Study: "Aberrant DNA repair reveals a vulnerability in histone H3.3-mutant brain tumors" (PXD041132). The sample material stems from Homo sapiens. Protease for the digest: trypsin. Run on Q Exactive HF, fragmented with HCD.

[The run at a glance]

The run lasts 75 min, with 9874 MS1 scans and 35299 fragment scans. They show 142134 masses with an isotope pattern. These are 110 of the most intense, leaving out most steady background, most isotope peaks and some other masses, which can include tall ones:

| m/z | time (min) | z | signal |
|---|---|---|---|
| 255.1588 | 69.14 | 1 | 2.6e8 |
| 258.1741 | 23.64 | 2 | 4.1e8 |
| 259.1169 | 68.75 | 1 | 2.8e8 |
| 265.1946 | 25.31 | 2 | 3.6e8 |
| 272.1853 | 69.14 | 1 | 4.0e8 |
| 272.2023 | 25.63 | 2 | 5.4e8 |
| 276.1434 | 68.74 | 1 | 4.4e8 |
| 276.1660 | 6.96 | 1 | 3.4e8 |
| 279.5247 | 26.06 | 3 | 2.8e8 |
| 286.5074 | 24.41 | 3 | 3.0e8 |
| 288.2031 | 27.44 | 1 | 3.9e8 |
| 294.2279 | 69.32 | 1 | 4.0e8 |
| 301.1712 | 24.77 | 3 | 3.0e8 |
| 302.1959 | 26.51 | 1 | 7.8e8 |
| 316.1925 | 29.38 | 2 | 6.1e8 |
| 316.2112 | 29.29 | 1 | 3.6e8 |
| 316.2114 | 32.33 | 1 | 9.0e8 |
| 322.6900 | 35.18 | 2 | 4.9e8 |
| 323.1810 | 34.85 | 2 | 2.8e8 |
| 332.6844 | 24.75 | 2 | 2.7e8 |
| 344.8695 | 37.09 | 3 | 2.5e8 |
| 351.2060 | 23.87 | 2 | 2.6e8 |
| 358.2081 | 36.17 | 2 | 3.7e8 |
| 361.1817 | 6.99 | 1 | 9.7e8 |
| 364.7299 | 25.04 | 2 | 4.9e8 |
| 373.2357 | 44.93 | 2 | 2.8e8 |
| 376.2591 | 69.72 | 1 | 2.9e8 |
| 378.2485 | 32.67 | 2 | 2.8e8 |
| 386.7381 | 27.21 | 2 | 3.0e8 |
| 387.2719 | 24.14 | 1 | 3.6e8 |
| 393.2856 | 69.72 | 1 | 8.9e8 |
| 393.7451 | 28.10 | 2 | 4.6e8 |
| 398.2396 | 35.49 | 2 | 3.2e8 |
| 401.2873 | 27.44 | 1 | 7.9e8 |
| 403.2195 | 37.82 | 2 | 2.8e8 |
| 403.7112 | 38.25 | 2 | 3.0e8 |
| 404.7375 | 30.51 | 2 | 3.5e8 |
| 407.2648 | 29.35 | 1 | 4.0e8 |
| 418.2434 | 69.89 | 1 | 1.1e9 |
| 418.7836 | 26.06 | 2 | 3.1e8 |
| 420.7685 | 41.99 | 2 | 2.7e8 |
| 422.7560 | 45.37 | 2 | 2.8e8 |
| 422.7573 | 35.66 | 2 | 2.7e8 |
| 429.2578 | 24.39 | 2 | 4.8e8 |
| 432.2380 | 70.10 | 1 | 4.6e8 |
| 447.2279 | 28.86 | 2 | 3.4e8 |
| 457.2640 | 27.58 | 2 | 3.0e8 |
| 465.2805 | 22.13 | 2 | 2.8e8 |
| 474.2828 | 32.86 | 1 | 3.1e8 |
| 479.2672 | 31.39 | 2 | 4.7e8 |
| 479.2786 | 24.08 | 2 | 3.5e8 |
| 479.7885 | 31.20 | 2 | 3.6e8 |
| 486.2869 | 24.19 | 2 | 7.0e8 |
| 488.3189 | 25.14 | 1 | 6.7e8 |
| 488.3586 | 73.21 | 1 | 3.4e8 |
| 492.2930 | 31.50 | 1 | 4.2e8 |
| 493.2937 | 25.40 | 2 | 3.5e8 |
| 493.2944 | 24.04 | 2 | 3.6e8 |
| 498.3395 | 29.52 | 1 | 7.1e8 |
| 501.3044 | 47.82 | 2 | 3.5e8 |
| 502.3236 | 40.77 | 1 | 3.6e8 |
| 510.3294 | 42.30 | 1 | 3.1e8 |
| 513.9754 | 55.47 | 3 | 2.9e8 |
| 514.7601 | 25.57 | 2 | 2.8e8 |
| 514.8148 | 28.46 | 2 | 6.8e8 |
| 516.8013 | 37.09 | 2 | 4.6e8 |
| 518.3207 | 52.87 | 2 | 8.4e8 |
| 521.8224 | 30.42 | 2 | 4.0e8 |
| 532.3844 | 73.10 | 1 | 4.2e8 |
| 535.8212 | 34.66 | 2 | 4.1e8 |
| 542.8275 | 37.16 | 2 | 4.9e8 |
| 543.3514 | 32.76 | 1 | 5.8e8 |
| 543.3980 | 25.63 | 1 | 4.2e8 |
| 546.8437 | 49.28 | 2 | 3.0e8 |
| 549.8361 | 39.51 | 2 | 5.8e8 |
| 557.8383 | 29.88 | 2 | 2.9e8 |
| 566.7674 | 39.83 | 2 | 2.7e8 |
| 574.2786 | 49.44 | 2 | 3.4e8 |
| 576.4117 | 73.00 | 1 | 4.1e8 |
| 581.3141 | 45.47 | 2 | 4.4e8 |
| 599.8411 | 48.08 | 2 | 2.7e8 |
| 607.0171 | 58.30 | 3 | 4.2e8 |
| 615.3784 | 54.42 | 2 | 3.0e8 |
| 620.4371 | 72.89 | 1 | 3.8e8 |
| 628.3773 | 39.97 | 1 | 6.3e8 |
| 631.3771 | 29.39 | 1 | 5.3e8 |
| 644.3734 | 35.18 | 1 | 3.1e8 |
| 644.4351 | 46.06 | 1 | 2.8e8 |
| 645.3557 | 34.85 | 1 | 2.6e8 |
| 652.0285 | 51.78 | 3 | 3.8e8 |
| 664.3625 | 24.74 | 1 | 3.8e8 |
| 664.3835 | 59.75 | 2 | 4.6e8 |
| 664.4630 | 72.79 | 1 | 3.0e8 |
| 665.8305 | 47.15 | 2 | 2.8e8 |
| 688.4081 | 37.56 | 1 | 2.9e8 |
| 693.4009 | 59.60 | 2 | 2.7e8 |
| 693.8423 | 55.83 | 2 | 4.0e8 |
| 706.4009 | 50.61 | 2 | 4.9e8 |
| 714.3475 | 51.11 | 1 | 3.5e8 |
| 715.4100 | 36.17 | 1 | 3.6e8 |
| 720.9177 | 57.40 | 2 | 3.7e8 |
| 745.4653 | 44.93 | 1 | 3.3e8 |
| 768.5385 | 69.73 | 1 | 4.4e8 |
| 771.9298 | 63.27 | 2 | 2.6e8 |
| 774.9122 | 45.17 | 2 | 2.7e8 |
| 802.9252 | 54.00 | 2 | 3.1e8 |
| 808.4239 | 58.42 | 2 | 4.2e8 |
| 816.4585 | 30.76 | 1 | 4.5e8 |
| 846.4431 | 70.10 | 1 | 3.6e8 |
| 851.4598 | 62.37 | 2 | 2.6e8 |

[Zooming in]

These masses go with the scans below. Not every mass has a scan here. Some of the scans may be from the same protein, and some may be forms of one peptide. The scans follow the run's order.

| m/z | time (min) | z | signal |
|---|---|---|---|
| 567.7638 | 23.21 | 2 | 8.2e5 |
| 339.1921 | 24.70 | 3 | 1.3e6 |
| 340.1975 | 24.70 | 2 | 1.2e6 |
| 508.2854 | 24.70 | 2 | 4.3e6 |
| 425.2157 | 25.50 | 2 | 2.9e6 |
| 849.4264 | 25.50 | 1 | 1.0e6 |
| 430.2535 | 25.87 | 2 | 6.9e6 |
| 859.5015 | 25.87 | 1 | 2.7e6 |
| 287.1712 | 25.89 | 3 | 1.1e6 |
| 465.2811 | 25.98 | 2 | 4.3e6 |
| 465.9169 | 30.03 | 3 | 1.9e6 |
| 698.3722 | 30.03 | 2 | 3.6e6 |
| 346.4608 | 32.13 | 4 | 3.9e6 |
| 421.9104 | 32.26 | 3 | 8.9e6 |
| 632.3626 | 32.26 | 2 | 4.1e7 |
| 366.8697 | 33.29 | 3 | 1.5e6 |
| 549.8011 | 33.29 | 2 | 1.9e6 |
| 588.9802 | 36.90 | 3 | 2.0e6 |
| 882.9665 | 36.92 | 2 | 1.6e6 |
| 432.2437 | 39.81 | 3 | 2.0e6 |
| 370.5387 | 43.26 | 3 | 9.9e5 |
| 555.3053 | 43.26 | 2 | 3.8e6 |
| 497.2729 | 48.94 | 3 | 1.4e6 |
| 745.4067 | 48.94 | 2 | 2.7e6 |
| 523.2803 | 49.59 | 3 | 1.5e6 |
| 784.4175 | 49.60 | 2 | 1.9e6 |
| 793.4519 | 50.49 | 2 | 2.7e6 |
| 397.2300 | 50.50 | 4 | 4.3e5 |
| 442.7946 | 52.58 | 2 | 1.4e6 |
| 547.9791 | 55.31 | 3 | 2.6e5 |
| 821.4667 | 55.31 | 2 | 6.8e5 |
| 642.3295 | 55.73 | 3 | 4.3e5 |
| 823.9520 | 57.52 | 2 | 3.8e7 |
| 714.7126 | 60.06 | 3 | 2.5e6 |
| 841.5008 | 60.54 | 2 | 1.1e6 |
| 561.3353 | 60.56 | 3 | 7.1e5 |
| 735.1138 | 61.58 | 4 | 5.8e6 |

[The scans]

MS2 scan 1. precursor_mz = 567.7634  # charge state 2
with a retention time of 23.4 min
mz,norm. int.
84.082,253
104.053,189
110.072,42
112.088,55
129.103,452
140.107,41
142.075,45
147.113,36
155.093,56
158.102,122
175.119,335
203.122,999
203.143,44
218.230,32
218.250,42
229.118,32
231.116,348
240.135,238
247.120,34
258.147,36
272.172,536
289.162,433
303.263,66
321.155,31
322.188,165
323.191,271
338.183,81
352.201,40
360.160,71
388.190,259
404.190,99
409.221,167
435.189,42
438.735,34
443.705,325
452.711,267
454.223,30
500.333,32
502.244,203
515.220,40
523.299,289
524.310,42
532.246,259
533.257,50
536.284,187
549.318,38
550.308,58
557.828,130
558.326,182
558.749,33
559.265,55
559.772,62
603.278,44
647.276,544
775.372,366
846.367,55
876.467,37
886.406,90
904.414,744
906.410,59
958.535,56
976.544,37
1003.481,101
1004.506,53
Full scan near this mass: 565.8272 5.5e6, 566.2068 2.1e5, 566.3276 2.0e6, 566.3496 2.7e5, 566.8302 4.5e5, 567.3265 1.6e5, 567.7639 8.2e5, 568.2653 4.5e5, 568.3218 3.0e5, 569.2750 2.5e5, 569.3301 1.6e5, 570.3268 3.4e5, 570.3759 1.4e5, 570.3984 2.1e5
Ions assigned:
y1 +R	175.12
y3 +GG	289.16
y4 +D	404.19
y5 +Q	532.25
y6 +D	647.28
y7 +K	775.37
y7^2	388.19
y8 +E	904.41
y8^2	452.71
y9 +V	1003.48
y9^2	502.24
b2 +MV	231.12
b3 +E	360.16
b5 +KD	603.28
b7 +QD	846.37
y5-17	515.22
y8-18	886.41
y8-18^2	443.71
a2	203.12
int(VE)	229.12
int(EK-18)	240.14
int(EK)	258.15
immonium K-17	84.08
immonium M	104.05
immonium R-17	112.09
Sequence: MVEKDQDGGR
Probability correct: 99%
Runners-up: none
Source protein: Small ribosomal subunit protein eS19 (RPS19, P39019)

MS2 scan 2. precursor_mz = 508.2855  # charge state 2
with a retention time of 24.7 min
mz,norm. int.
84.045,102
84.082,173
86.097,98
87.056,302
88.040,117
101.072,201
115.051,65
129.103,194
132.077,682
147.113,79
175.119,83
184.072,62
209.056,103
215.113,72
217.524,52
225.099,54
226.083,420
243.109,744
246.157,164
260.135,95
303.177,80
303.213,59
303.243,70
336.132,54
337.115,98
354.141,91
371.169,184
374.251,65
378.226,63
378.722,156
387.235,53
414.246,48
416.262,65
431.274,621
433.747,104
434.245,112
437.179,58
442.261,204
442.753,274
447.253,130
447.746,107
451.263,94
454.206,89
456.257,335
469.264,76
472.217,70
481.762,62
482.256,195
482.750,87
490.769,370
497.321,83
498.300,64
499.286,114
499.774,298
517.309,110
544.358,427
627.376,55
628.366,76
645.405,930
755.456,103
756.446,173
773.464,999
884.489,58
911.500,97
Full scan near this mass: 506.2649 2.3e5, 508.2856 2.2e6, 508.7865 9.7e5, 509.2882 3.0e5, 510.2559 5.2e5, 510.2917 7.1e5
Ions assigned:
y1 +K	147.11
y2 +R	303.21
y3 +A	374.25
y4 +G	431.27
y5 +I	544.36
y6 +T	645.41
y7 +Q	773.46
y7^2	387.24
y8^2 +Q	451.26
b2 +NQ	243.11
b3 +Q	371.17
b4 +T	472.22
y1-18	129.10
y4-17	414.25
y7-18	755.46
y7-18^2	378.23
y7-17^2	378.72
y8-17	884.49
y8-18^2	442.26
y8-17^2	442.75
b2-18	225.10
b2-17	226.08
b3-17	354.14
b4-18	454.21
a1	87.06
a2	215.11
precursor-18^2	499.29
precursor-17^2	499.77
immonium Q-17	84.05
immonium K-17	84.08
immonium L/I	86.10
immonium Q	101.07
Sequence: NQQTIGARK
Probability correct: 99%
Runners-up: none
Source protein: eIF5-mimic protein 2 (BZW1, Q7L1Q6)

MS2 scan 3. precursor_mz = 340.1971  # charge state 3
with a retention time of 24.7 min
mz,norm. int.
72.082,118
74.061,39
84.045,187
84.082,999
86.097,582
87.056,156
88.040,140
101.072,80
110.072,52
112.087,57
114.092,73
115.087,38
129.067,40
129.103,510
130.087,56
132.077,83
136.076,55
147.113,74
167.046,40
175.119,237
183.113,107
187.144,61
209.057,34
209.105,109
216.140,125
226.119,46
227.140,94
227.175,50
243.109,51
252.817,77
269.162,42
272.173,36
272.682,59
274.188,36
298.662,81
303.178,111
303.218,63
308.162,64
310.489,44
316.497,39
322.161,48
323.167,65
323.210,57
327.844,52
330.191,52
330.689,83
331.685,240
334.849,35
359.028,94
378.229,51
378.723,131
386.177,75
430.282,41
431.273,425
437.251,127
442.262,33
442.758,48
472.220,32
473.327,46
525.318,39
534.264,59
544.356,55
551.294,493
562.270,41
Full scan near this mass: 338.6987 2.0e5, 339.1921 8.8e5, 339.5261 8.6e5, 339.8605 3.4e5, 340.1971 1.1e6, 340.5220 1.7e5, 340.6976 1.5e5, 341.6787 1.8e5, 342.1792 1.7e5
Ions assigned:
y1 +K	147.11
y1^2	74.06
y2 +R	303.22
y4 +GA	431.27
y4^2	216.14
y5 +I	544.36
y5^2	272.68
y6^2 +T	323.21
b2 +NQ	243.11
b4 +QT	472.22
y1-18	129.10
y1-17	130.09
y7-18^2	378.23
y7-17^2	378.72
y8-18^2	442.26
y8-17^2	442.76
a1	87.06
immonium Q-17	84.05
immonium K-17	84.08
immonium L/I	86.10
immonium Q	101.07
immonium R-17	112.09
Sequence: NQQTIGARK at M+3
Probability correct: 98%
Runners-up: none
Source protein: eIF5-mimic protein 2 (BZW1, Q7L1Q6)

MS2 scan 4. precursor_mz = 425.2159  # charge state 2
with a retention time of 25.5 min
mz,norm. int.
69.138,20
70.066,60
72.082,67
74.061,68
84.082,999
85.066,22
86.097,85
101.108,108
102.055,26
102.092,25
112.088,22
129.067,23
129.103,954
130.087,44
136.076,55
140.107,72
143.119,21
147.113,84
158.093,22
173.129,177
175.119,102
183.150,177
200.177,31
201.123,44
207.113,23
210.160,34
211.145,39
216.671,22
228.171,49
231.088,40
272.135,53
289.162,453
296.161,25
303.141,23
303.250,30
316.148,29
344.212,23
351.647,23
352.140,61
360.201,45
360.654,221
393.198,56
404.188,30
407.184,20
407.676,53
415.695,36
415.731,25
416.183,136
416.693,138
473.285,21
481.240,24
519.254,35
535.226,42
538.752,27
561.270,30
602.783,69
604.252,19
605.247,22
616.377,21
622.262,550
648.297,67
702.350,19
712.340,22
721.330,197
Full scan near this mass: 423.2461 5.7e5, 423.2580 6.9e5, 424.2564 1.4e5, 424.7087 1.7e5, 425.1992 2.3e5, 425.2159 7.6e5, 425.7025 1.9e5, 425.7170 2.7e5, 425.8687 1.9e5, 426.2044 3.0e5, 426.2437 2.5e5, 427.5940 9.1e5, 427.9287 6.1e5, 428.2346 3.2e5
Ions assigned:
y1 +R	175.12
y2 +N	289.16
y3 +D	404.19
y4 +M	535.23
y5 +S	622.26
y6 +V	721.33
b2 +KV	228.17
b5 +SMD	561.27
y1-17	158.09
y2-17	272.14
y5-18	604.25
b2-18	210.16
b2-17	211.15
a1	101.11
a2	200.18
immonium V	72.08
immonium K-17	84.08
immonium R-17	112.09
Sequence: KVSMDNR
Probability correct: 99%
Runners-up: none
Source protein: eIF5-mimic protein 2 (BZW1, Q7L1Q6)

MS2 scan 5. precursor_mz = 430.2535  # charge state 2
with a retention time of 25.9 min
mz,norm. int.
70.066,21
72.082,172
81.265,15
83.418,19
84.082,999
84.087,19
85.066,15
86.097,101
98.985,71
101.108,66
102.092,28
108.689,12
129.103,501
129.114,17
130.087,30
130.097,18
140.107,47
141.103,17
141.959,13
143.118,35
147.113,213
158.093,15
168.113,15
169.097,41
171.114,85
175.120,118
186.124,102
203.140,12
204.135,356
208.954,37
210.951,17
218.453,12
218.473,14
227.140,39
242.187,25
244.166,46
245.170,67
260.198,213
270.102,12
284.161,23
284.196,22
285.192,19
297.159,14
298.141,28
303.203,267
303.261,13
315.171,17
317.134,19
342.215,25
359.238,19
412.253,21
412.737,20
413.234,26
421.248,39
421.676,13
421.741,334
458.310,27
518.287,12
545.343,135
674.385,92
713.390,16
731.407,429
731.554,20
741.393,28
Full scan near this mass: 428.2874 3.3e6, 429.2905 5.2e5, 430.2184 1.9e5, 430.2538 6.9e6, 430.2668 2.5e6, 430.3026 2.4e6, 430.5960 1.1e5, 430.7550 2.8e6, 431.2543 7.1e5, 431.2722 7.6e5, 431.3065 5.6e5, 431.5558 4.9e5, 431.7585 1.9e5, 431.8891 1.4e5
Ions assigned:
y1 +K	147.11
y2 +L	260.20
y4 +RE	545.34
y5 +E	674.39
y6 +G	731.41
b2 +KG	186.12
b3 +E	315.17
b6 +REL	713.39
y1-18	129.10
y1-17	130.09
y2-18	242.19
b2-18	168.11
b2-17	169.10
b3-18	297.16
b3-17	298.14
a1	101.11
precursor-18^2	421.25
precursor-17^2	421.74
immonium K-17	84.08
immonium L/I	86.10
immonium R	129.11
Sequence: KGERELK
Probability correct: 95%
Runners-up: none
Source protein: CAP-Gly domain-containing linker protein 1 (CLIP1, P30622)

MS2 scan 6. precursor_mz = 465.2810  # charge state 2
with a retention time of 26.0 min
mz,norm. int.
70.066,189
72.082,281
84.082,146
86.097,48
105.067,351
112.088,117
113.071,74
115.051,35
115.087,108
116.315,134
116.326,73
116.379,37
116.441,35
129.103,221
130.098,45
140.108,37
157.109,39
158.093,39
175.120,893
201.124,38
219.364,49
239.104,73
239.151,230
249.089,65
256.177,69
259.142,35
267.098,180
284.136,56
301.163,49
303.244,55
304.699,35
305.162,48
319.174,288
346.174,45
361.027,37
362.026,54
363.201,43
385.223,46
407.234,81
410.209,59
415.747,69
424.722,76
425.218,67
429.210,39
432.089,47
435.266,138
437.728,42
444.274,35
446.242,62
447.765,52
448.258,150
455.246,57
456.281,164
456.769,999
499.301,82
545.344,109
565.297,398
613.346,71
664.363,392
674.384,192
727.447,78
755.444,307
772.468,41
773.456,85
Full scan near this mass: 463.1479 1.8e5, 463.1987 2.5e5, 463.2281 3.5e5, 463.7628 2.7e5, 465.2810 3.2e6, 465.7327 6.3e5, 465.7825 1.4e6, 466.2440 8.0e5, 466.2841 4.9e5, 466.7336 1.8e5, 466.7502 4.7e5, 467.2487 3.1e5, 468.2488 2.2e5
Ions assigned:
y1 +R	175.12
y4 +KIE	545.34
y5 +E	674.38
y6^2 +R	415.75
b2 +VR	256.18
b3 +E	385.22
b6 +KIE	755.44
y1-18	157.11
y1-17	158.09
y6-17^2	407.23
b2-17	239.15
b5-18^2	304.70
a6	727.45
precursor-18^2	456.28
precursor-17^2	456.77
immonium V	72.08
immonium K-17	84.08
immonium L/I	86.10
immonium R-17	112.09
Sequence: VREKIER
Probability correct: 60%
Runners-up: none
Source protein: UBX domain-containing protein 1 (UBXN1, Q04323), if the peptide is right

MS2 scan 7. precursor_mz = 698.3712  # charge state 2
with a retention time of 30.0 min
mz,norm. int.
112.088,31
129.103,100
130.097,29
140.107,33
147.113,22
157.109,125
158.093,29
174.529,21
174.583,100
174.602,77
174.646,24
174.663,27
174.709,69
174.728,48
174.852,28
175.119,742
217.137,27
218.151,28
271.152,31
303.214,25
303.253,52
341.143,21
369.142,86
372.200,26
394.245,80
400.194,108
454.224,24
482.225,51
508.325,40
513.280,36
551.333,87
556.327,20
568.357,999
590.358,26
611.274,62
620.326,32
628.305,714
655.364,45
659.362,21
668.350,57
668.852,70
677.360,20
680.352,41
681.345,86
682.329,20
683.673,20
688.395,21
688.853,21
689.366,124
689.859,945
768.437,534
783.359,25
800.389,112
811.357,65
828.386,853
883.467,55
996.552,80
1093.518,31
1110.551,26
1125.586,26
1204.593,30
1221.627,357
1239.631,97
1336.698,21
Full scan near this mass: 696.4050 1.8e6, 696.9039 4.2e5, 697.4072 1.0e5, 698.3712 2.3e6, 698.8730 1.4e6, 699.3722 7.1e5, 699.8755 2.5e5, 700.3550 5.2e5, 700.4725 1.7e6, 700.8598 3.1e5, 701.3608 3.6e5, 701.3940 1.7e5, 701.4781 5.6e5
Ions assigned:
y1 +R	175.12
y2 +K	303.21
y5 +PPA	568.36
y7 +AE	768.44
y8 +D	883.47
y9 +I	996.55
y10 +E	1125.59
y11 +N	1239.63
y11^2	620.33
b2 +RN	271.15
b3 +E	400.19
b4 +I	513.28
b5 +D	628.31
b7 +AE	828.39
b10 +PPA	1093.52
b11 +K	1221.63
y1-18	157.11
y1-17	158.09
y5-17	551.33
b5-17	611.27
b7-17	811.36
b8-18^2	454.22
b11-17	1204.59
a3	372.20
a7	800.39
precursor-18^2	689.37
precursor-17^2	689.86
int(PPAK)	394.25
immonium R-17	112.09
Sequence: RNEIDAEPPAKR
Probability correct: 99%
Runners-up: none
Source protein: Ribosome biogenesis protein BRX1 homolog (BRIX1, Q8TDN6)

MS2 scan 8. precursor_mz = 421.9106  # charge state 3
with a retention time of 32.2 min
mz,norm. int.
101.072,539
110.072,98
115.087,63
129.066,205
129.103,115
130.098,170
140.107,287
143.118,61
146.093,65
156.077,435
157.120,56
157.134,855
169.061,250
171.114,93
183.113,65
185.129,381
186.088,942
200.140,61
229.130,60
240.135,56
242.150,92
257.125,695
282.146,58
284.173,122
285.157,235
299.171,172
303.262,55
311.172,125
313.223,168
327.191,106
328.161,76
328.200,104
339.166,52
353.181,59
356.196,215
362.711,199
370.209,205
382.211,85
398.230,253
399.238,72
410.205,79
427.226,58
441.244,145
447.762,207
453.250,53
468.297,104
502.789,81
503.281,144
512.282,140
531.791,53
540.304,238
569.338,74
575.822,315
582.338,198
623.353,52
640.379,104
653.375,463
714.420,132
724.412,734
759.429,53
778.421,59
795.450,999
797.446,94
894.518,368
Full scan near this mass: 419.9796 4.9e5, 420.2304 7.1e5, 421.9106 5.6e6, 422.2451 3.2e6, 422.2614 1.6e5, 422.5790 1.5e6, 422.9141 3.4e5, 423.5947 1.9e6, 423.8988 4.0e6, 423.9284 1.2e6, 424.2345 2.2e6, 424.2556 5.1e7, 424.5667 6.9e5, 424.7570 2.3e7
Ions assigned:
y1 +H	156.08
y2 +K	284.17
y3 +K(+56.03)	468.30
y4 +N	582.34
y5 +A	653.38
y5^2	327.19
y6 +A	724.41
y6^2	362.71
y7 +A	795.45
y7^2	398.23
y8 +V	894.52
y8^2	447.76
y11^2 +AGQ	575.82
b2 +IA	185.13
b3 +G	242.15
b4 +Q	370.21
y9-17^2	503.28
y10-17^2	531.79
b4-17	353.18
b9-18	778.42
a2	157.13
int(AG)	129.07
int(VA-28)	143.12
int(VA)	171.11
int(GQ)	186.09
int(AGQ)	257.13
int(GQV)	285.16
int(NK(+56.03))	299.17
int(K(+56.03)K)	313.22
int(AAAN)	328.16
int(AGQV)	356.20
int(AANK(+56.03))	441.24
immonium Q	101.07
immonium H	110.07
Sequence: IAGQVAAANK(+56.03)KH
Probability correct: 85%
Runners-up: none
Source protein: Small ribosomal subunit protein eS19 (RPS19, P39019)

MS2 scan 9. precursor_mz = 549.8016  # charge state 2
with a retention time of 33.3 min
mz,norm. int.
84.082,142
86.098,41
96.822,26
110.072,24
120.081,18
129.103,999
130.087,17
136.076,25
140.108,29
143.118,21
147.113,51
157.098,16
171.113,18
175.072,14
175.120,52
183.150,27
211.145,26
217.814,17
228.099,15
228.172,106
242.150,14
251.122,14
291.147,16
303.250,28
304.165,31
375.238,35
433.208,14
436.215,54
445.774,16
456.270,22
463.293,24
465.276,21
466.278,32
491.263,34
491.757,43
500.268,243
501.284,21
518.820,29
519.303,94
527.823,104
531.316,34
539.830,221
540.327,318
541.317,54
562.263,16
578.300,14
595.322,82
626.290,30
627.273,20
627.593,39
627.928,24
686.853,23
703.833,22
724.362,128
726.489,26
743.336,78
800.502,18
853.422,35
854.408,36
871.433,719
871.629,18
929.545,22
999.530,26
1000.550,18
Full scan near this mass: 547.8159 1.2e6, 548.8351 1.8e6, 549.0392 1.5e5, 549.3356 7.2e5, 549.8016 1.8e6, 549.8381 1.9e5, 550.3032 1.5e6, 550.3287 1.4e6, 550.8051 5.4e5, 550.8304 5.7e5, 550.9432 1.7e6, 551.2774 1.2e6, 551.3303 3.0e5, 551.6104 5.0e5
Ions assigned:
y1 +K	147.11
y3 +RY	466.28
y4 +E	595.32
y5 +E	724.36
y6 +F	871.43
y7 +K	999.53
y7^2	500.27
b2 +VK	228.17
b3 +F	375.24
y1-18	129.10
y1-17	130.09
y4-17	578.30
y6-18	853.42
y6-17	854.41
y7-18^2	491.26
y7-17^2	491.76
b2-17	211.15
int(FEER)	562.26
immonium K-17	84.08
immonium F	120.08
immonium Y	136.08
Sequence: VKFEERYK
Probability correct: 99%
Runners-up: none
Source protein: Large ribosomal subunit protein eL27 (RPL27, P61353)

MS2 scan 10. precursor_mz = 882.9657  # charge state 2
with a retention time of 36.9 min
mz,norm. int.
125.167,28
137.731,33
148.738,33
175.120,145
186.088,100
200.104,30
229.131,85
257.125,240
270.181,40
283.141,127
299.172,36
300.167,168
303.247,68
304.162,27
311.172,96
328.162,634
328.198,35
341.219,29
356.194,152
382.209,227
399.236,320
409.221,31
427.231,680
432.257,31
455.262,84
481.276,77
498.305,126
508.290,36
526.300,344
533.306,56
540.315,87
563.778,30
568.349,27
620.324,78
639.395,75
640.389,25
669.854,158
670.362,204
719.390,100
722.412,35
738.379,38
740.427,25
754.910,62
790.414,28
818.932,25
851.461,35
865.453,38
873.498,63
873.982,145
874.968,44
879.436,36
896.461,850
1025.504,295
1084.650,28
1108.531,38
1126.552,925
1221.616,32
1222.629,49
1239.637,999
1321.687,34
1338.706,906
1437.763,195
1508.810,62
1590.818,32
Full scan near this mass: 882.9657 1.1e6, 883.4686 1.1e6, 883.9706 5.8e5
Ions assigned:
y1 +R	175.12
y2 +E	304.16
y3 +K	432.26
y4 +T	533.31
y5 +H	670.36
y7 +PE	896.46
y8 +E	1025.50
y9 +T	1126.55
y9^2	563.78
y10 +I	1239.64
y10^2	620.32
y11 +V	1338.71
y11^2	669.85
y12 +V	1437.76
y12^2	719.39
y13 +A	1508.81
y13^2	754.91
y15^2 +GA	818.93
b3 +AGG	186.09
b4 +A	257.13
b5 +A	328.16
b6 +V	427.23
b7 +V	526.30
b9 +IT	740.43
b16	1590.82
y7-17	879.44
y9-18	1108.53
y10-18	1221.62
y11-17	1321.69
b6-18	409.22
b7-18	508.29
b10-18	851.46
a4	229.13
a5	300.17
a6	399.24
a7	498.31
int(GAA)	200.10
int(AVV)	270.18
int(GAAV)	299.17
int(AAVV)	341.22
Sequence: AGGAAVVITEPEHTKER
Probability correct: 99%
Runners-up: none
Source protein: Protein RCC2 (RCC2, Q9P258)

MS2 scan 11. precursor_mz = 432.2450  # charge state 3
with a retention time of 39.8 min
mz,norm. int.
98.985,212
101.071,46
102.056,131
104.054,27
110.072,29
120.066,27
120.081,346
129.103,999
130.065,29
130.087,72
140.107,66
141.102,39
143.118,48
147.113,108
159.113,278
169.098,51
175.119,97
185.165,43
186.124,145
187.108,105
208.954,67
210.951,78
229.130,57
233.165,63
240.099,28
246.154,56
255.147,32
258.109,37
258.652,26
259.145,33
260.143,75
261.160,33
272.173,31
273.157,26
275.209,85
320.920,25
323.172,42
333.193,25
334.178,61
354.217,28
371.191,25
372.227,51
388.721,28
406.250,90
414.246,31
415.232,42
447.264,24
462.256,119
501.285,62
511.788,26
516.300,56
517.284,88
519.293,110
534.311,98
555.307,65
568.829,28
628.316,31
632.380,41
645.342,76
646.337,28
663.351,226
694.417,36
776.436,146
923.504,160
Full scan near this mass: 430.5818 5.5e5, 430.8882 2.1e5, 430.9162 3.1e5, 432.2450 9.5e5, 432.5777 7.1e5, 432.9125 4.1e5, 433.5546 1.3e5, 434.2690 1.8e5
Ions assigned:
y1 +K	147.11
y2 +K	275.21
y3 +M	406.25
y4 +Q	534.31
y5 +E	663.35
y6 +L	776.44
y6^2	388.72
y7 +F	923.50
y7^2	462.26
y8^2 +V	511.79
y9^2 +S	555.31
b2 +GK	186.12
b3 +S	273.16
b4 +V	372.23
b5 +F	519.29
b6 +L	632.38
y1-18	129.10
y1-17	130.09
y4-18	516.30
y4-17	517.28
y4-17^2	259.15
y5-18	645.34
y5-18^2	323.17
b2-17	169.10
b3-18	255.15
b4-18	354.22
b5-18	501.29
int(SV-28)	159.11
int(SV)	187.11
int(FL-28)	233.17
int(EQ-18)	240.10
int(EQ)	258.11
int(MK)	260.14
int(FL)	261.16
int(SVF)	334.18
int(LEQ)	371.19
int(SVFL)	447.26
immonium Q	101.07
immonium E	102.06
immonium M	104.05
immonium F	120.08
Sequence: GKSVFLEQMKK
Probability correct: 99%
Runners-up: none
Source protein: eIF5-mimic protein 2 (BZW1, Q7L1Q6)

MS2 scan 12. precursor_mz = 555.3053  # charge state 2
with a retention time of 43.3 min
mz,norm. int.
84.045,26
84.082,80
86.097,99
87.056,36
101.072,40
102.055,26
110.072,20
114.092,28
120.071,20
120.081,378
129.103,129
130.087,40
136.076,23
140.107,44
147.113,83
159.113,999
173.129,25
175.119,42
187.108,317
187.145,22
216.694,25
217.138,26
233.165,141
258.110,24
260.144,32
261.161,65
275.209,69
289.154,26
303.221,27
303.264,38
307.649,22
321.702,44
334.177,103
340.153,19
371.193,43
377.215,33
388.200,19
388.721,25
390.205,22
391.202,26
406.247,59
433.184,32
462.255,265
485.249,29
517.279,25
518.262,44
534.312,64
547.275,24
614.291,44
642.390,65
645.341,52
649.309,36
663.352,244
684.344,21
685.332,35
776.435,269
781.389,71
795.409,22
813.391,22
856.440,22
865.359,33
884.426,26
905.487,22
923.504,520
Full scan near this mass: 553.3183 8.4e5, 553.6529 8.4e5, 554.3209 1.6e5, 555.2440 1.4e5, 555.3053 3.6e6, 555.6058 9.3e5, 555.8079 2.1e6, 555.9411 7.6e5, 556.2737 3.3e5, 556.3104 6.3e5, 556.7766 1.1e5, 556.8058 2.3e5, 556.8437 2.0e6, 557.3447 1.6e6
Against scan 11, the neutral mass is about 185.12 Da lighter. The peaks in common include scan 11's y2, y3, y4, y5, y6, y6^2, y7 and y7^2. Moved by the same mass: scan 11's b4 to 187.11 (b2 here), b5 to 334.18 (b3 here).
Ions assigned:
y1 +K	147.11
y2 +K	275.21
y3 +M	406.25
y4 +Q	534.31
y5 +E	663.35
y6 +L	776.44
y6^2	388.72
y7 +F	923.50
y7^2	462.26
b2 +SV	187.11
b3 +F	334.18
y1-18	129.10
y1-17	130.09
y4-17	517.28
y5-18	645.34
y7-18	905.49
a2	159.11
int(FL-28)	233.17
int(EQ)	258.11
int(MK)	260.14
int(FL)	261.16
int(LEQ)	371.19
int(QMK)	388.20
int(FLE)	390.21
int(FLEQ)	518.26
immonium E-18	84.05
immonium K-17	84.08
immonium L/I	86.10
immonium Q	101.07
immonium E	102.06
immonium F	120.08
Sequence: SVFLEQMKK
Probability correct: 99%
Runners-up: none
Source protein: eIF5-mimic protein 2 (BZW1, Q7L1Q6)

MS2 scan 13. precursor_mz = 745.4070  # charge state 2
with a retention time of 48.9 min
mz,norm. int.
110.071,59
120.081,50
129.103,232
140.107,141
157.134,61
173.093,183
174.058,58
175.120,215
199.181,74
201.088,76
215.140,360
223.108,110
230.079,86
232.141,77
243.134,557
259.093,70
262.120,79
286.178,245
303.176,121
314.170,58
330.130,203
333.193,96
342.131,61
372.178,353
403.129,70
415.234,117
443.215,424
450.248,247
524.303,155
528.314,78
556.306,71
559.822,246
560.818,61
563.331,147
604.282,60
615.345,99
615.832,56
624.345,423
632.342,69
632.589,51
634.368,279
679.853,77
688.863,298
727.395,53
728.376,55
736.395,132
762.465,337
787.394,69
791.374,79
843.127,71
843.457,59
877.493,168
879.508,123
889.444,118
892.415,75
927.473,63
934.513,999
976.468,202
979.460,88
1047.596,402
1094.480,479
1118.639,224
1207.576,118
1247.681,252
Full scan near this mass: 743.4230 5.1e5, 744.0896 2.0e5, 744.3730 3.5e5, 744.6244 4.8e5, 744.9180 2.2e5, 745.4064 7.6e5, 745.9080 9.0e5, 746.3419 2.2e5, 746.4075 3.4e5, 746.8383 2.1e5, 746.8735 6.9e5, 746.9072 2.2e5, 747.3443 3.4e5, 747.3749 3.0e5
Ions assigned:
y1 +R	175.12
y2 +G	232.14
y3 +A	303.18
y4 +F	450.25
y5 +I	563.33
y6 +A	634.37
y7 +K	762.47
y8 +D	877.49
y9 +G	934.51
y10 +L	1047.60
y10^2	524.30
y11 +A	1118.64
y11^2	559.82
y12 +E	1247.68
y12^2	624.35
y13^2 +E	688.86
b2 +IE	243.13
b3 +E	372.18
b4 +A	443.22
b5 +L	556.31
b9	927.47
y12-18^2	615.35
y12-17^2	615.83
y13-18^2	679.85
a2	215.14
precursor-18^2	736.40
int(EA-28)	173.09
int(EA)	201.09
int(EE)	259.09
int(EAL)	314.17
int(EEA)	330.13
immonium F	120.08
Sequence: IEEALGDKAIFAGR
Probability correct: 99%
Runners-up: none
Source protein: Beta-enolase (ENO3, P13929)

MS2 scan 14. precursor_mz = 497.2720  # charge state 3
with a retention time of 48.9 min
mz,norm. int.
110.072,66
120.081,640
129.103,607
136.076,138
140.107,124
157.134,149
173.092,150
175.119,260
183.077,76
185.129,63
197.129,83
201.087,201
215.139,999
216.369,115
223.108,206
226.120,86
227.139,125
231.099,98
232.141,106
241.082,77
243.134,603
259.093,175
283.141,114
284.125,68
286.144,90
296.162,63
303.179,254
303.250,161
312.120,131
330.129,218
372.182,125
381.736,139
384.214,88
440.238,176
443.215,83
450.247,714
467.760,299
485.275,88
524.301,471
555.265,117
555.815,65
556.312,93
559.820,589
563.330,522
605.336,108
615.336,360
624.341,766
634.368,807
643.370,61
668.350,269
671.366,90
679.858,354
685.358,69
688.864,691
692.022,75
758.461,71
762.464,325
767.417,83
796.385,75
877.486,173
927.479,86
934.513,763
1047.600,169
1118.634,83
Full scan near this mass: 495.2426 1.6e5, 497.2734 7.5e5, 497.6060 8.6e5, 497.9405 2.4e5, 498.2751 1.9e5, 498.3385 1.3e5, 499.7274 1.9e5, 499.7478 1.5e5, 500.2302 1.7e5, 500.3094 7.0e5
The same neutral mass as scan 13, at another charge and at about the same time. Recurring here: that scan's y8, y9, y10, y10^2, y11, y11^2, y12^2 and y13^2.
Ions assigned:
y1 +R	175.12
y2 +G	232.14
y3 +A	303.18
y4 +F	450.25
y5 +I	563.33
y6 +A	634.37
y7 +K	762.46
y7^2	381.74
y8 +D	877.49
y9 +G	934.51
y9^2	467.76
y10 +L	1047.60
y10^2	524.30
y11 +A	1118.63
y11^2	559.82
y12^2 +E	624.34
y13^2 +E	688.86
b2 +IE	243.13
b4 +EA	443.22
b9	927.48
y12-18^2	615.34
y13-18^2	679.86
a2	215.14
int(AL-28)	157.13
int(EA-28)	173.09
int(EA-18)	183.08
int(AL)	185.13
int(EA)	201.09
int(EE-28)	231.10
int(EE-18)	241.08
int(EE)	259.09
int(EEA-18)	312.12
int(EEA)	330.13
immonium F	120.08
Sequence: IEEALGDKAIFAGR
Probability correct: 99%
Runners-up: none
Source protein: Beta-enolase (ENO3, P13929)

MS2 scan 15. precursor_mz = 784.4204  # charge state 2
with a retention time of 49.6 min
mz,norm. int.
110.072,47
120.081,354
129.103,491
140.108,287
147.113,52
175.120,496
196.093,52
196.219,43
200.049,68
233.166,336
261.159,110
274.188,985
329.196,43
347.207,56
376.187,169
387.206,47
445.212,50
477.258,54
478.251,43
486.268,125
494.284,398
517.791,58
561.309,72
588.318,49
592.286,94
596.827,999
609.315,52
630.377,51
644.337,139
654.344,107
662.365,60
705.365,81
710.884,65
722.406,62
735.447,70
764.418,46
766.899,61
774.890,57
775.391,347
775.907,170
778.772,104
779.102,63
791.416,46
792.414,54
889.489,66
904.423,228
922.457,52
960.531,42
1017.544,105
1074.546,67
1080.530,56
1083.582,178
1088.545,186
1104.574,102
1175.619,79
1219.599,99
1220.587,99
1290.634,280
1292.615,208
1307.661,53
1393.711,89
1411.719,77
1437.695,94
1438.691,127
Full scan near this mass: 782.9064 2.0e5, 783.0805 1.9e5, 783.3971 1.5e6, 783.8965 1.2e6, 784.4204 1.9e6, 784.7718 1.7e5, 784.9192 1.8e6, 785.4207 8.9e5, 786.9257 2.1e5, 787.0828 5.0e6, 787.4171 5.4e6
Ions assigned:
y1 +R	175.12
y3 +YR	494.28
y4 +D	609.32
y5 +L	722.41
y8^2 +GAK(+56.03)	517.79
y9^2 +S	561.31
y10^2 +A	596.83
y11 +D	1307.66
y11^2	654.34
y12^2 +L	710.88
b2 +FL	261.16
b3 +D	376.19
b10	1074.55
b12 +YR	1393.71
y3-17	477.26
y4-17	592.29
y5-17	705.37
y6-17	889.49
y7-17	960.53
y8-17	1017.54
y9-17	1104.57
y10-17	1175.62
y10-17^2	588.32
y11-17	1290.63
b11-18	1219.60
b11-17	1220.59
a2	233.17
precursor-17^2	775.91
immonium F	120.08
Sequence: FLDASGAK(+56.03)LDYRR
Probability correct: 90%
Runners-up: none
Source protein: eIF5-mimic protein 2 (BZW1, Q7L1Q6)

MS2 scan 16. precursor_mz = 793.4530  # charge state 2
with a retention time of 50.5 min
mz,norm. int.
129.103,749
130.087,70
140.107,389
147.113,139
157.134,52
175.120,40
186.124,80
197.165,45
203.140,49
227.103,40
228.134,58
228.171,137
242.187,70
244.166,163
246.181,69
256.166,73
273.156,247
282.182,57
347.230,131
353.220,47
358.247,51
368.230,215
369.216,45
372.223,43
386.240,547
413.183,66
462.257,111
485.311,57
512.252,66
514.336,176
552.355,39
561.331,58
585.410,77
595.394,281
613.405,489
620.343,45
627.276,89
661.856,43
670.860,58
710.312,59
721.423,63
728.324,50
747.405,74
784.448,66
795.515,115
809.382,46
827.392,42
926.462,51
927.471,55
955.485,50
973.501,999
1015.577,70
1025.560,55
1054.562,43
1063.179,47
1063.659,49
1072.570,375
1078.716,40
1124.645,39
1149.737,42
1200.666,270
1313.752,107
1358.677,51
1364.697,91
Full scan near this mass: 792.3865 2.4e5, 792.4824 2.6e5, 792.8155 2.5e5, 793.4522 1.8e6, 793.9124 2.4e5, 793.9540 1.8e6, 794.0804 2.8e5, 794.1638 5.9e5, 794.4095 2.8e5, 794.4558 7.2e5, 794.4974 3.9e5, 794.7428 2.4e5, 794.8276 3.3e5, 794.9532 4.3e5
Ions assigned:
y1 +K	147.11
y2 +V	246.18
y3 +T	347.23
y4 +D	462.26
y5 +V	561.33
y6 +W	747.41
y8 +PE	973.50
y9 +V	1072.57
y10 +K	1200.67
y11 +L	1313.75
y12^2 +K	721.42
b3 +SGK	273.16
b4 +L	386.24
b5 +K	514.34
b6 +V	613.41
b10	1124.65
b11^2 +D	620.34
b12^2 +T	670.86
y1-18	129.10
y1-17	130.09
y2-18	228.17
y8-18	955.49
y9-18	1054.56
b4-18	368.23
b4-17	369.22
b6-18	595.39
b12-18^2	661.86
a4	358.25
a6	585.41
precursor-18^2	784.45
int(GK)	186.12
int(PE)	227.10
int(KL)	242.19
int(PEW)	413.18
int(VPEW)	512.25
int(PEWVD)	627.28
int(PEWVDT)	728.32
Sequence: SGKLKVPEWVDTVK
Probability correct: 99%
Runners-up: none
Source protein: Small ribosomal subunit protein eS19 (RPS19, P39019)

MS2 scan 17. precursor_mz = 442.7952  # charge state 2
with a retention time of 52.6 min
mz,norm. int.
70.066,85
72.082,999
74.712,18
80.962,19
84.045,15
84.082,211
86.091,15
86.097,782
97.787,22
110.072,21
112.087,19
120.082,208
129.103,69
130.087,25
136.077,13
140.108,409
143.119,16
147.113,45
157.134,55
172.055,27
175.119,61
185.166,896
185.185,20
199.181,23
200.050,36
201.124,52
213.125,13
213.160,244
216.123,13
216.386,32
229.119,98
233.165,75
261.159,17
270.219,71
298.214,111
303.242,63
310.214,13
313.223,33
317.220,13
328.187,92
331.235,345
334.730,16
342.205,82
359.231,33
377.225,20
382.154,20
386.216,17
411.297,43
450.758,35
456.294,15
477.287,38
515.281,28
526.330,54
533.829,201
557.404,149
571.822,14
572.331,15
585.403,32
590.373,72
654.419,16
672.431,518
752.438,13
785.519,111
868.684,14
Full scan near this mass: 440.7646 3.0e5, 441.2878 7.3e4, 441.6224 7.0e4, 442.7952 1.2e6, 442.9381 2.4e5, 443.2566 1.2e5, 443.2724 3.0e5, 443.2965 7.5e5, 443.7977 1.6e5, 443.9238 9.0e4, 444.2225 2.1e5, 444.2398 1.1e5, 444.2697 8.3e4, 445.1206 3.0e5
Ions assigned:
y1 +K	147.11
y2 +K(+56.03)	331.24
y4 +IL	557.40
y5 +D	672.43
y6 +L	785.52
b2 +VL	213.16
b3 +D	328.19
y1-18	129.10
y1-17	130.09
y2-18	313.22
y5-18	654.42
a2	185.17
int(LD-28)	201.12
int(LD)	229.12
int(LK(+56.03)-28)	270.22
int(LK(+56.03))	298.21
int(LDI)	342.21
int(ILK(+56.03))	411.30
immonium V	72.08
immonium K-17	84.08
immonium L/I	86.10
Sequence: VLDILK(+56.03)K
Probability correct: 90%
Runners-up: none
Source protein: Ataxin-10 (ATXN10, Q9UBB4)

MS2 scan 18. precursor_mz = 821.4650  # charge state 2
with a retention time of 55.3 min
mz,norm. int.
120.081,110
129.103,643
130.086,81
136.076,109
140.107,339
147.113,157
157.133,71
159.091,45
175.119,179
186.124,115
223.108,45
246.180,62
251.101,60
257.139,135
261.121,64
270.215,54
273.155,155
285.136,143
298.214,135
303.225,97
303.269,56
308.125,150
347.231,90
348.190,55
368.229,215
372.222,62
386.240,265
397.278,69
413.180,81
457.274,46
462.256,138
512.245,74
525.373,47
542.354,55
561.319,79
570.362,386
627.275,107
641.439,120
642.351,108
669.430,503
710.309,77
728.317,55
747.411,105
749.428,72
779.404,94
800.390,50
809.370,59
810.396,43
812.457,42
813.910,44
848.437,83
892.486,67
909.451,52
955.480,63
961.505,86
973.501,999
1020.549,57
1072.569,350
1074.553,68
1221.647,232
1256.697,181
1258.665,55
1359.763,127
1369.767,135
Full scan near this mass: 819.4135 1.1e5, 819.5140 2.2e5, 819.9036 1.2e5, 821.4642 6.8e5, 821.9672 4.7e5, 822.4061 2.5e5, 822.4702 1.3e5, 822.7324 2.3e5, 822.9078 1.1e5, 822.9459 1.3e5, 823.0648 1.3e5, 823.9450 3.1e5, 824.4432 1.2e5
Against scan 16, this peptide measures about 56.02 Da heavier. Recurring here: that scan's y1, y2, y3, y4, y5, y6, y8 and y9. Moved by the same mass, divided by the ion's charge: that scan's b5 to 570.36, b6 to 669.43, y10 to 1256.70, y11 to 1369.77, y12^2 to 749.43.
Ions assigned:
y1 +K	147.11
y2 +V	246.18
y3 +T	347.23
y4 +D	462.26
y5 +V	561.32
y6 +W	747.41
y8 +PE	973.50
y9 +V	1072.57
y10 +K(+56.03)	1256.70
y11 +L	1369.77
y12^2 +K	749.43
b3 +SGK	273.16
b4 +L	386.24
b5 +K(+56.03)	570.36
b6 +V	669.43
y1-18	129.10
y1-17	130.09
y8-18	955.48
b4-18	368.23
a6	641.44
precursor-18^2	812.46
int(GK)	186.12
int(LK(+56.03))	298.21
int(LK(+56.03)V)	397.28
int(PEW)	413.18
int(KLK(+56.03)V)	525.37
int(PEWVD)	627.28
immonium W	159.09
Sequence: SGKLK(+56.03)VPEWVDTVK
Probability correct: 90%
Runners-up: none
Source protein: Small ribosomal subunit protein eS19 (RPS19, P39019)

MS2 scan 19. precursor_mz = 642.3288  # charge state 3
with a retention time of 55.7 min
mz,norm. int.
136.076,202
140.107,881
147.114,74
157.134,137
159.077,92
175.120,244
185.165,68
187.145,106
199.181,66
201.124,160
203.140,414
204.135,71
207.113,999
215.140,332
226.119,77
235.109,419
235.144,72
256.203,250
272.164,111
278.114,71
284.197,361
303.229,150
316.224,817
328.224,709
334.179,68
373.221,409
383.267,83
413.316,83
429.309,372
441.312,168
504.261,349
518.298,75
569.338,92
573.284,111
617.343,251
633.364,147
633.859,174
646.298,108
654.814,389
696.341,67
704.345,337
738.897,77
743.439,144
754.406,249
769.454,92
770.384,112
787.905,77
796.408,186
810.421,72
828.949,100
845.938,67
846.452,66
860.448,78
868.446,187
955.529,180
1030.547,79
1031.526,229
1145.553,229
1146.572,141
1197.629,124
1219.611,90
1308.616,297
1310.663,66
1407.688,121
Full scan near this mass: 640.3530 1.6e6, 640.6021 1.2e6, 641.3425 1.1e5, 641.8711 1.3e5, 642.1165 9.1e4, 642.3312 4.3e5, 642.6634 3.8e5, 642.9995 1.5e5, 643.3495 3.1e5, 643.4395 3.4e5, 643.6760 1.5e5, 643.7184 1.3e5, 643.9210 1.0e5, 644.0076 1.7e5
Ions assigned:
y1 +R	175.12
y3 +PT	373.22
y4 +M	504.26
y5 +L	617.34
y6 +H	754.41
y7 +N	868.45
y8 +Y	1031.53
y9 +N	1145.55
y9^2	573.28
y11 +VY	1407.69
y11^2	704.35
y12^2 +K(+56.03)	796.41
y13^2 +V	845.94
b2 +SF	235.11
b3 +V	334.18
b4 +K(+56.03)	518.30
b10^2	654.81
y12-17^2	787.91
a2	207.11
int(VK(+56.03)-28)	256.20
int(YN)	278.11
int(VK(+56.03))	284.20
int(VK(+56.03)V)	383.27
immonium Y	136.08
Sequence: SFVK(+56.03)VYNYNHLMPTR
Probability correct: 90%
Runners-up: none
Source protein: Large ribosomal subunit protein eL27 (RPL27, P61353)

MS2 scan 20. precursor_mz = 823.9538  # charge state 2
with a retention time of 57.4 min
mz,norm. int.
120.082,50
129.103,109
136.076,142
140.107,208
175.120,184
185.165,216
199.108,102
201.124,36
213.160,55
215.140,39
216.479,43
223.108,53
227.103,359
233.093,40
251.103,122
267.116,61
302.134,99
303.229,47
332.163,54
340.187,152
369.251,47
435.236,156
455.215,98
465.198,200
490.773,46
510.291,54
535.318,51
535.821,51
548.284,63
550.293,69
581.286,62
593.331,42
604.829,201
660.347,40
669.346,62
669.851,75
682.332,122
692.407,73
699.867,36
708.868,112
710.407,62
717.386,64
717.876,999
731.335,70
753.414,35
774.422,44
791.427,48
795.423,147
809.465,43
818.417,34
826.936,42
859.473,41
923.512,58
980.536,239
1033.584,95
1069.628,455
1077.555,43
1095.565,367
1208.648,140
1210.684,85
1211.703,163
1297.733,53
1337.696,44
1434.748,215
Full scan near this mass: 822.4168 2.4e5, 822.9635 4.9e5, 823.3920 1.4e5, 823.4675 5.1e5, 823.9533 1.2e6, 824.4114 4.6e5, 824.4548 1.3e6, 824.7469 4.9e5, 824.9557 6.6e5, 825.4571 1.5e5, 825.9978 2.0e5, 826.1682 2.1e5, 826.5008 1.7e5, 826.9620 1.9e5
Ions assigned:
y1 +R	175.12
y5	581.29
y6 +T	682.33
y7 +L	795.42
y8 +K	923.51
y9 +G	980.54
y9^2	490.77
y13^2	717.39
b2 +VI	213.16
y10-17	1077.56
y12-17^2	660.35
y13-17^2	708.87
a2	185.17
immonium F	120.08
Sequence: VIPELNGKLTGMAFR at M+1
Probability correct: 80%
Runners-up: none
Source protein: Glyceraldehyde-3-phosphate dehydrogenase (GAPDH, P04406), if the peptide is right

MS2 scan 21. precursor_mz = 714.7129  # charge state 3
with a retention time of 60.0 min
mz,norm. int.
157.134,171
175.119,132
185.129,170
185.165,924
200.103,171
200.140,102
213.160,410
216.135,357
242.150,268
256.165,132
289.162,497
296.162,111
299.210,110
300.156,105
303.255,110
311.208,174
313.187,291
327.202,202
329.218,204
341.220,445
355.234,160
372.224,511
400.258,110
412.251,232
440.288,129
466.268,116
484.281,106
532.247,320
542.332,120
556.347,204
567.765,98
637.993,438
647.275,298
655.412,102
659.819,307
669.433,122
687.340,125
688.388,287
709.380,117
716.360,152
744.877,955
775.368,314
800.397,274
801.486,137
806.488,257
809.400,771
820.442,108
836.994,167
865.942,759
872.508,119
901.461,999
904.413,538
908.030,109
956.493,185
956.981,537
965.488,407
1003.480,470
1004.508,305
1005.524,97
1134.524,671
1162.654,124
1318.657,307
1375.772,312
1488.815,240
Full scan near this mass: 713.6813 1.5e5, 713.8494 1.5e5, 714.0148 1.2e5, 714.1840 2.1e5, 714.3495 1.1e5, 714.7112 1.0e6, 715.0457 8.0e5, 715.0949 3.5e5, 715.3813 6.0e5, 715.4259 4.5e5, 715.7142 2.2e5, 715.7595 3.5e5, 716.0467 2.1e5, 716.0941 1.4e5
Compared with scan 1, this peptide measures about 1007.60 Da heavier. Shared peaks include that scan's y1, y3, y5, y6, y7, y8 and y9.
Ions assigned:
y1 +R	175.12
y3 +GG	289.16
y5 +QD	532.25
y6 +D	647.28
y7 +K	775.37
y8 +E	904.41
y9 +V	1003.48
y10 +M	1134.52
y10^2	567.77
y11^2 +K(+56.03)	659.82
y12^2 +L	716.36
y13^2 +G	744.88
y14^2 +E	809.40
y15^2 +L	865.94
y16^2 +A	901.46
y17^2 +Q	965.49
b2 +VL	213.16
b3 +Q	341.22
b4 +A	412.25
y14-18^2	800.40
y17-18^2	956.49
y17-17^2	956.98
a2	185.17
int(AL-28)	157.13
int(AL)	185.13
int(QA)	200.10
int(LQ)	242.15
int(LEG)	300.16
int(LQA)	313.19
int(GLK(+56.03))	355.23
Sequence: VLQALEGLK(+56.03)MVEKDQDGGR
Probability correct: 90%
Runners-up: none
Source protein: Small ribosomal subunit protein eS19 (RPS19, P39019)

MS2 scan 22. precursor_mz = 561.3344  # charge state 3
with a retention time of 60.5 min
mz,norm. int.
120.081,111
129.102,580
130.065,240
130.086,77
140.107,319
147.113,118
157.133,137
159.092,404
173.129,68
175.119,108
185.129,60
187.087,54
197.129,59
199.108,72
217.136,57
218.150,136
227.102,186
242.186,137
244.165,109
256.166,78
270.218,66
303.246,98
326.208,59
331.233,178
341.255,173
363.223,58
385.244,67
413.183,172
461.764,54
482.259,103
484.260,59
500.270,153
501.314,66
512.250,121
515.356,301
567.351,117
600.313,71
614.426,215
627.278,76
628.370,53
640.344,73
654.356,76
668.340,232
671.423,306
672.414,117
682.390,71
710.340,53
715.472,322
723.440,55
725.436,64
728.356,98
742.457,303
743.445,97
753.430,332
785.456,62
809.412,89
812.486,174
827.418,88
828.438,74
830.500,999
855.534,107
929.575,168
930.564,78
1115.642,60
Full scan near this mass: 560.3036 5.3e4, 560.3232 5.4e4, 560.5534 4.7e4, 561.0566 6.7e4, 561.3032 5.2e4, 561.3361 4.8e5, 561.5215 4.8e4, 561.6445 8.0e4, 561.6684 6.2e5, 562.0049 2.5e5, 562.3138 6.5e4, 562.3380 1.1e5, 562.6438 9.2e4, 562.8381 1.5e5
Ions assigned:
y1 +K	147.11
y2 +A	218.15
y3 +L	331.23
y4 +K(+56.03)	515.36
y5 +V	614.43
y6 +T	715.47
y7 +D	830.50
y8 +V	929.58
y9 +W	1115.64
b2 +LK	242.19
b3 +V	341.26
b5 +PE	567.35
b6 +W	753.43
y1-18	129.10
y1-17	130.09
y7-18	812.49
a6	725.44
int(LA-28)	157.13
int(LA)	185.13
int(VP)	197.13
int(PE-28)	199.11
int(PE)	227.10
int(TVK(+56.03))	385.24
int(PEW)	413.18
int(DTVK(+56.03))	500.27
int(VPEW)	512.25
int(PEWVD)	627.28
immonium W	159.09
Sequence: LKVPEWVDTVK(+56.03)LAK
Probability correct: 90%
Runners-up: none
Source protein: Small ribosomal subunit protein eS19 (RPS19, P39019)

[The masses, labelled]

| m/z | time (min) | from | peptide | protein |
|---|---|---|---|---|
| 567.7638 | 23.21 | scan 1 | MVEKDQDGGR | RPS19 |
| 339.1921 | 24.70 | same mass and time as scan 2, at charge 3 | NQQTIGARK | BZW1 |
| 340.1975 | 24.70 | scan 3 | NQQTIGARK at M+3 | BZW1 |
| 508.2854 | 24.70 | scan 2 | NQQTIGARK | BZW1 |
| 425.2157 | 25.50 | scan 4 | KVSMDNR | BZW1 |
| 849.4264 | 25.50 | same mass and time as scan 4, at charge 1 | KVSMDNR | BZW1 |
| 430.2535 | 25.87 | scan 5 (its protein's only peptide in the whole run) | KGERELK | CLIP1 (rests on one peptide) |
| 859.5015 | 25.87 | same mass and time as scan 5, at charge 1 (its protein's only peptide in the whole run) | KGERELK | CLIP1 (rests on one peptide) |
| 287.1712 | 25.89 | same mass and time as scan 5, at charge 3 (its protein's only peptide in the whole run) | KGERELK | CLIP1 (rests on one peptide) |
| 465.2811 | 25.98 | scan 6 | VREKIER (uncertain) | UBXN1, if the peptide is right |
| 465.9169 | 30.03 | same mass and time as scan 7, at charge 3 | RNEIDAEPPAKR | BRIX1 |
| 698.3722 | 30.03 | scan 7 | RNEIDAEPPAKR | BRIX1 |
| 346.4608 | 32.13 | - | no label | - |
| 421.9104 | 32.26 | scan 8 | IAGQVAAANK(+56.03)KH | RPS19 |
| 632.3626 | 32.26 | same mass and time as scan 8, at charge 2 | IAGQVAAANK(+56.03)KH | RPS19 |
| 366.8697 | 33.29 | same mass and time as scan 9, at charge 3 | VKFEERYK | RPL27 |
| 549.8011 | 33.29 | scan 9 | VKFEERYK | RPL27 |
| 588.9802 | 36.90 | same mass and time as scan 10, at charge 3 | AGGAAVVITEPEHTKER | RCC2 |
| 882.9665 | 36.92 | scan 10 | AGGAAVVITEPEHTKER | RCC2 |
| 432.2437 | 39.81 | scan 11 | GKSVFLEQMKK | BZW1 |
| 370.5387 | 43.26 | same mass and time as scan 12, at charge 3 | SVFLEQMKK | BZW1 |
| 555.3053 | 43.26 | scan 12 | SVFLEQMKK | BZW1 |
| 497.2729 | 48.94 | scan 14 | IEEALGDKAIFAGR | ENO3 |
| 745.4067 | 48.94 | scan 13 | IEEALGDKAIFAGR | ENO3 |
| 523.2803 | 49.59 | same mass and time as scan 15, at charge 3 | FLDASGAK(+56.03)LDYRR | BZW1 |
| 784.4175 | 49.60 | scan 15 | FLDASGAK(+56.03)LDYRR | BZW1 |
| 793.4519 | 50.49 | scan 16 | SGKLKVPEWVDTVK | RPS19 |
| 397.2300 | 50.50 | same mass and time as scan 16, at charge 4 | SGKLKVPEWVDTVK | RPS19 |
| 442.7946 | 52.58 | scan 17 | VLDILK(+56.03)K | ATXN10 |
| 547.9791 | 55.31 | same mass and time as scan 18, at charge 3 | SGKLK(+56.03)VPEWVDTVK | RPS19 |
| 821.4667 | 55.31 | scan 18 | SGKLK(+56.03)VPEWVDTVK | RPS19 |
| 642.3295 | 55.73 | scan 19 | SFVK(+56.03)VYNYNHLMPTR | RPL27 |
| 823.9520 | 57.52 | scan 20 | VIPELNGKLTGMAFR at M+1 (uncertain) | GAPDH, if the peptide is right |
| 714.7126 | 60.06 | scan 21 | VLQALEGLK(+56.03)MVEKDQDGGR | RPS19 |
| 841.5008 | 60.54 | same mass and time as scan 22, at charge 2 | LKVPEWVDTVK(+56.03)LAK | RPS19 |
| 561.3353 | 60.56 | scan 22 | LKVPEWVDTVK(+56.03)LAK | RPS19 |
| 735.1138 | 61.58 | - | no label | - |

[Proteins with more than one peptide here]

- Scans 1, 8, 16, 18, 21 and 22: 5 peptides of Small ribosomal subunit protein eS19 (RPS19, P39019). These scans cover residues 25-41, 103-121 and 134-145 of its 145 residues.
- Scans 2, 3, 4, 11, 12 and 15: 5 peptides of eIF5-mimic protein 2 (BZW1, Q7L1Q6). These scans cover residues 53-65, 208-214, 247-255 and 389-399 of its 419 residues.
- Scans 9 and 19: 2 peptides of Large ribosomal subunit protein eL27 (RPL27, P61353). These scans cover residues 70-84 and 116-123 of its 136 residues.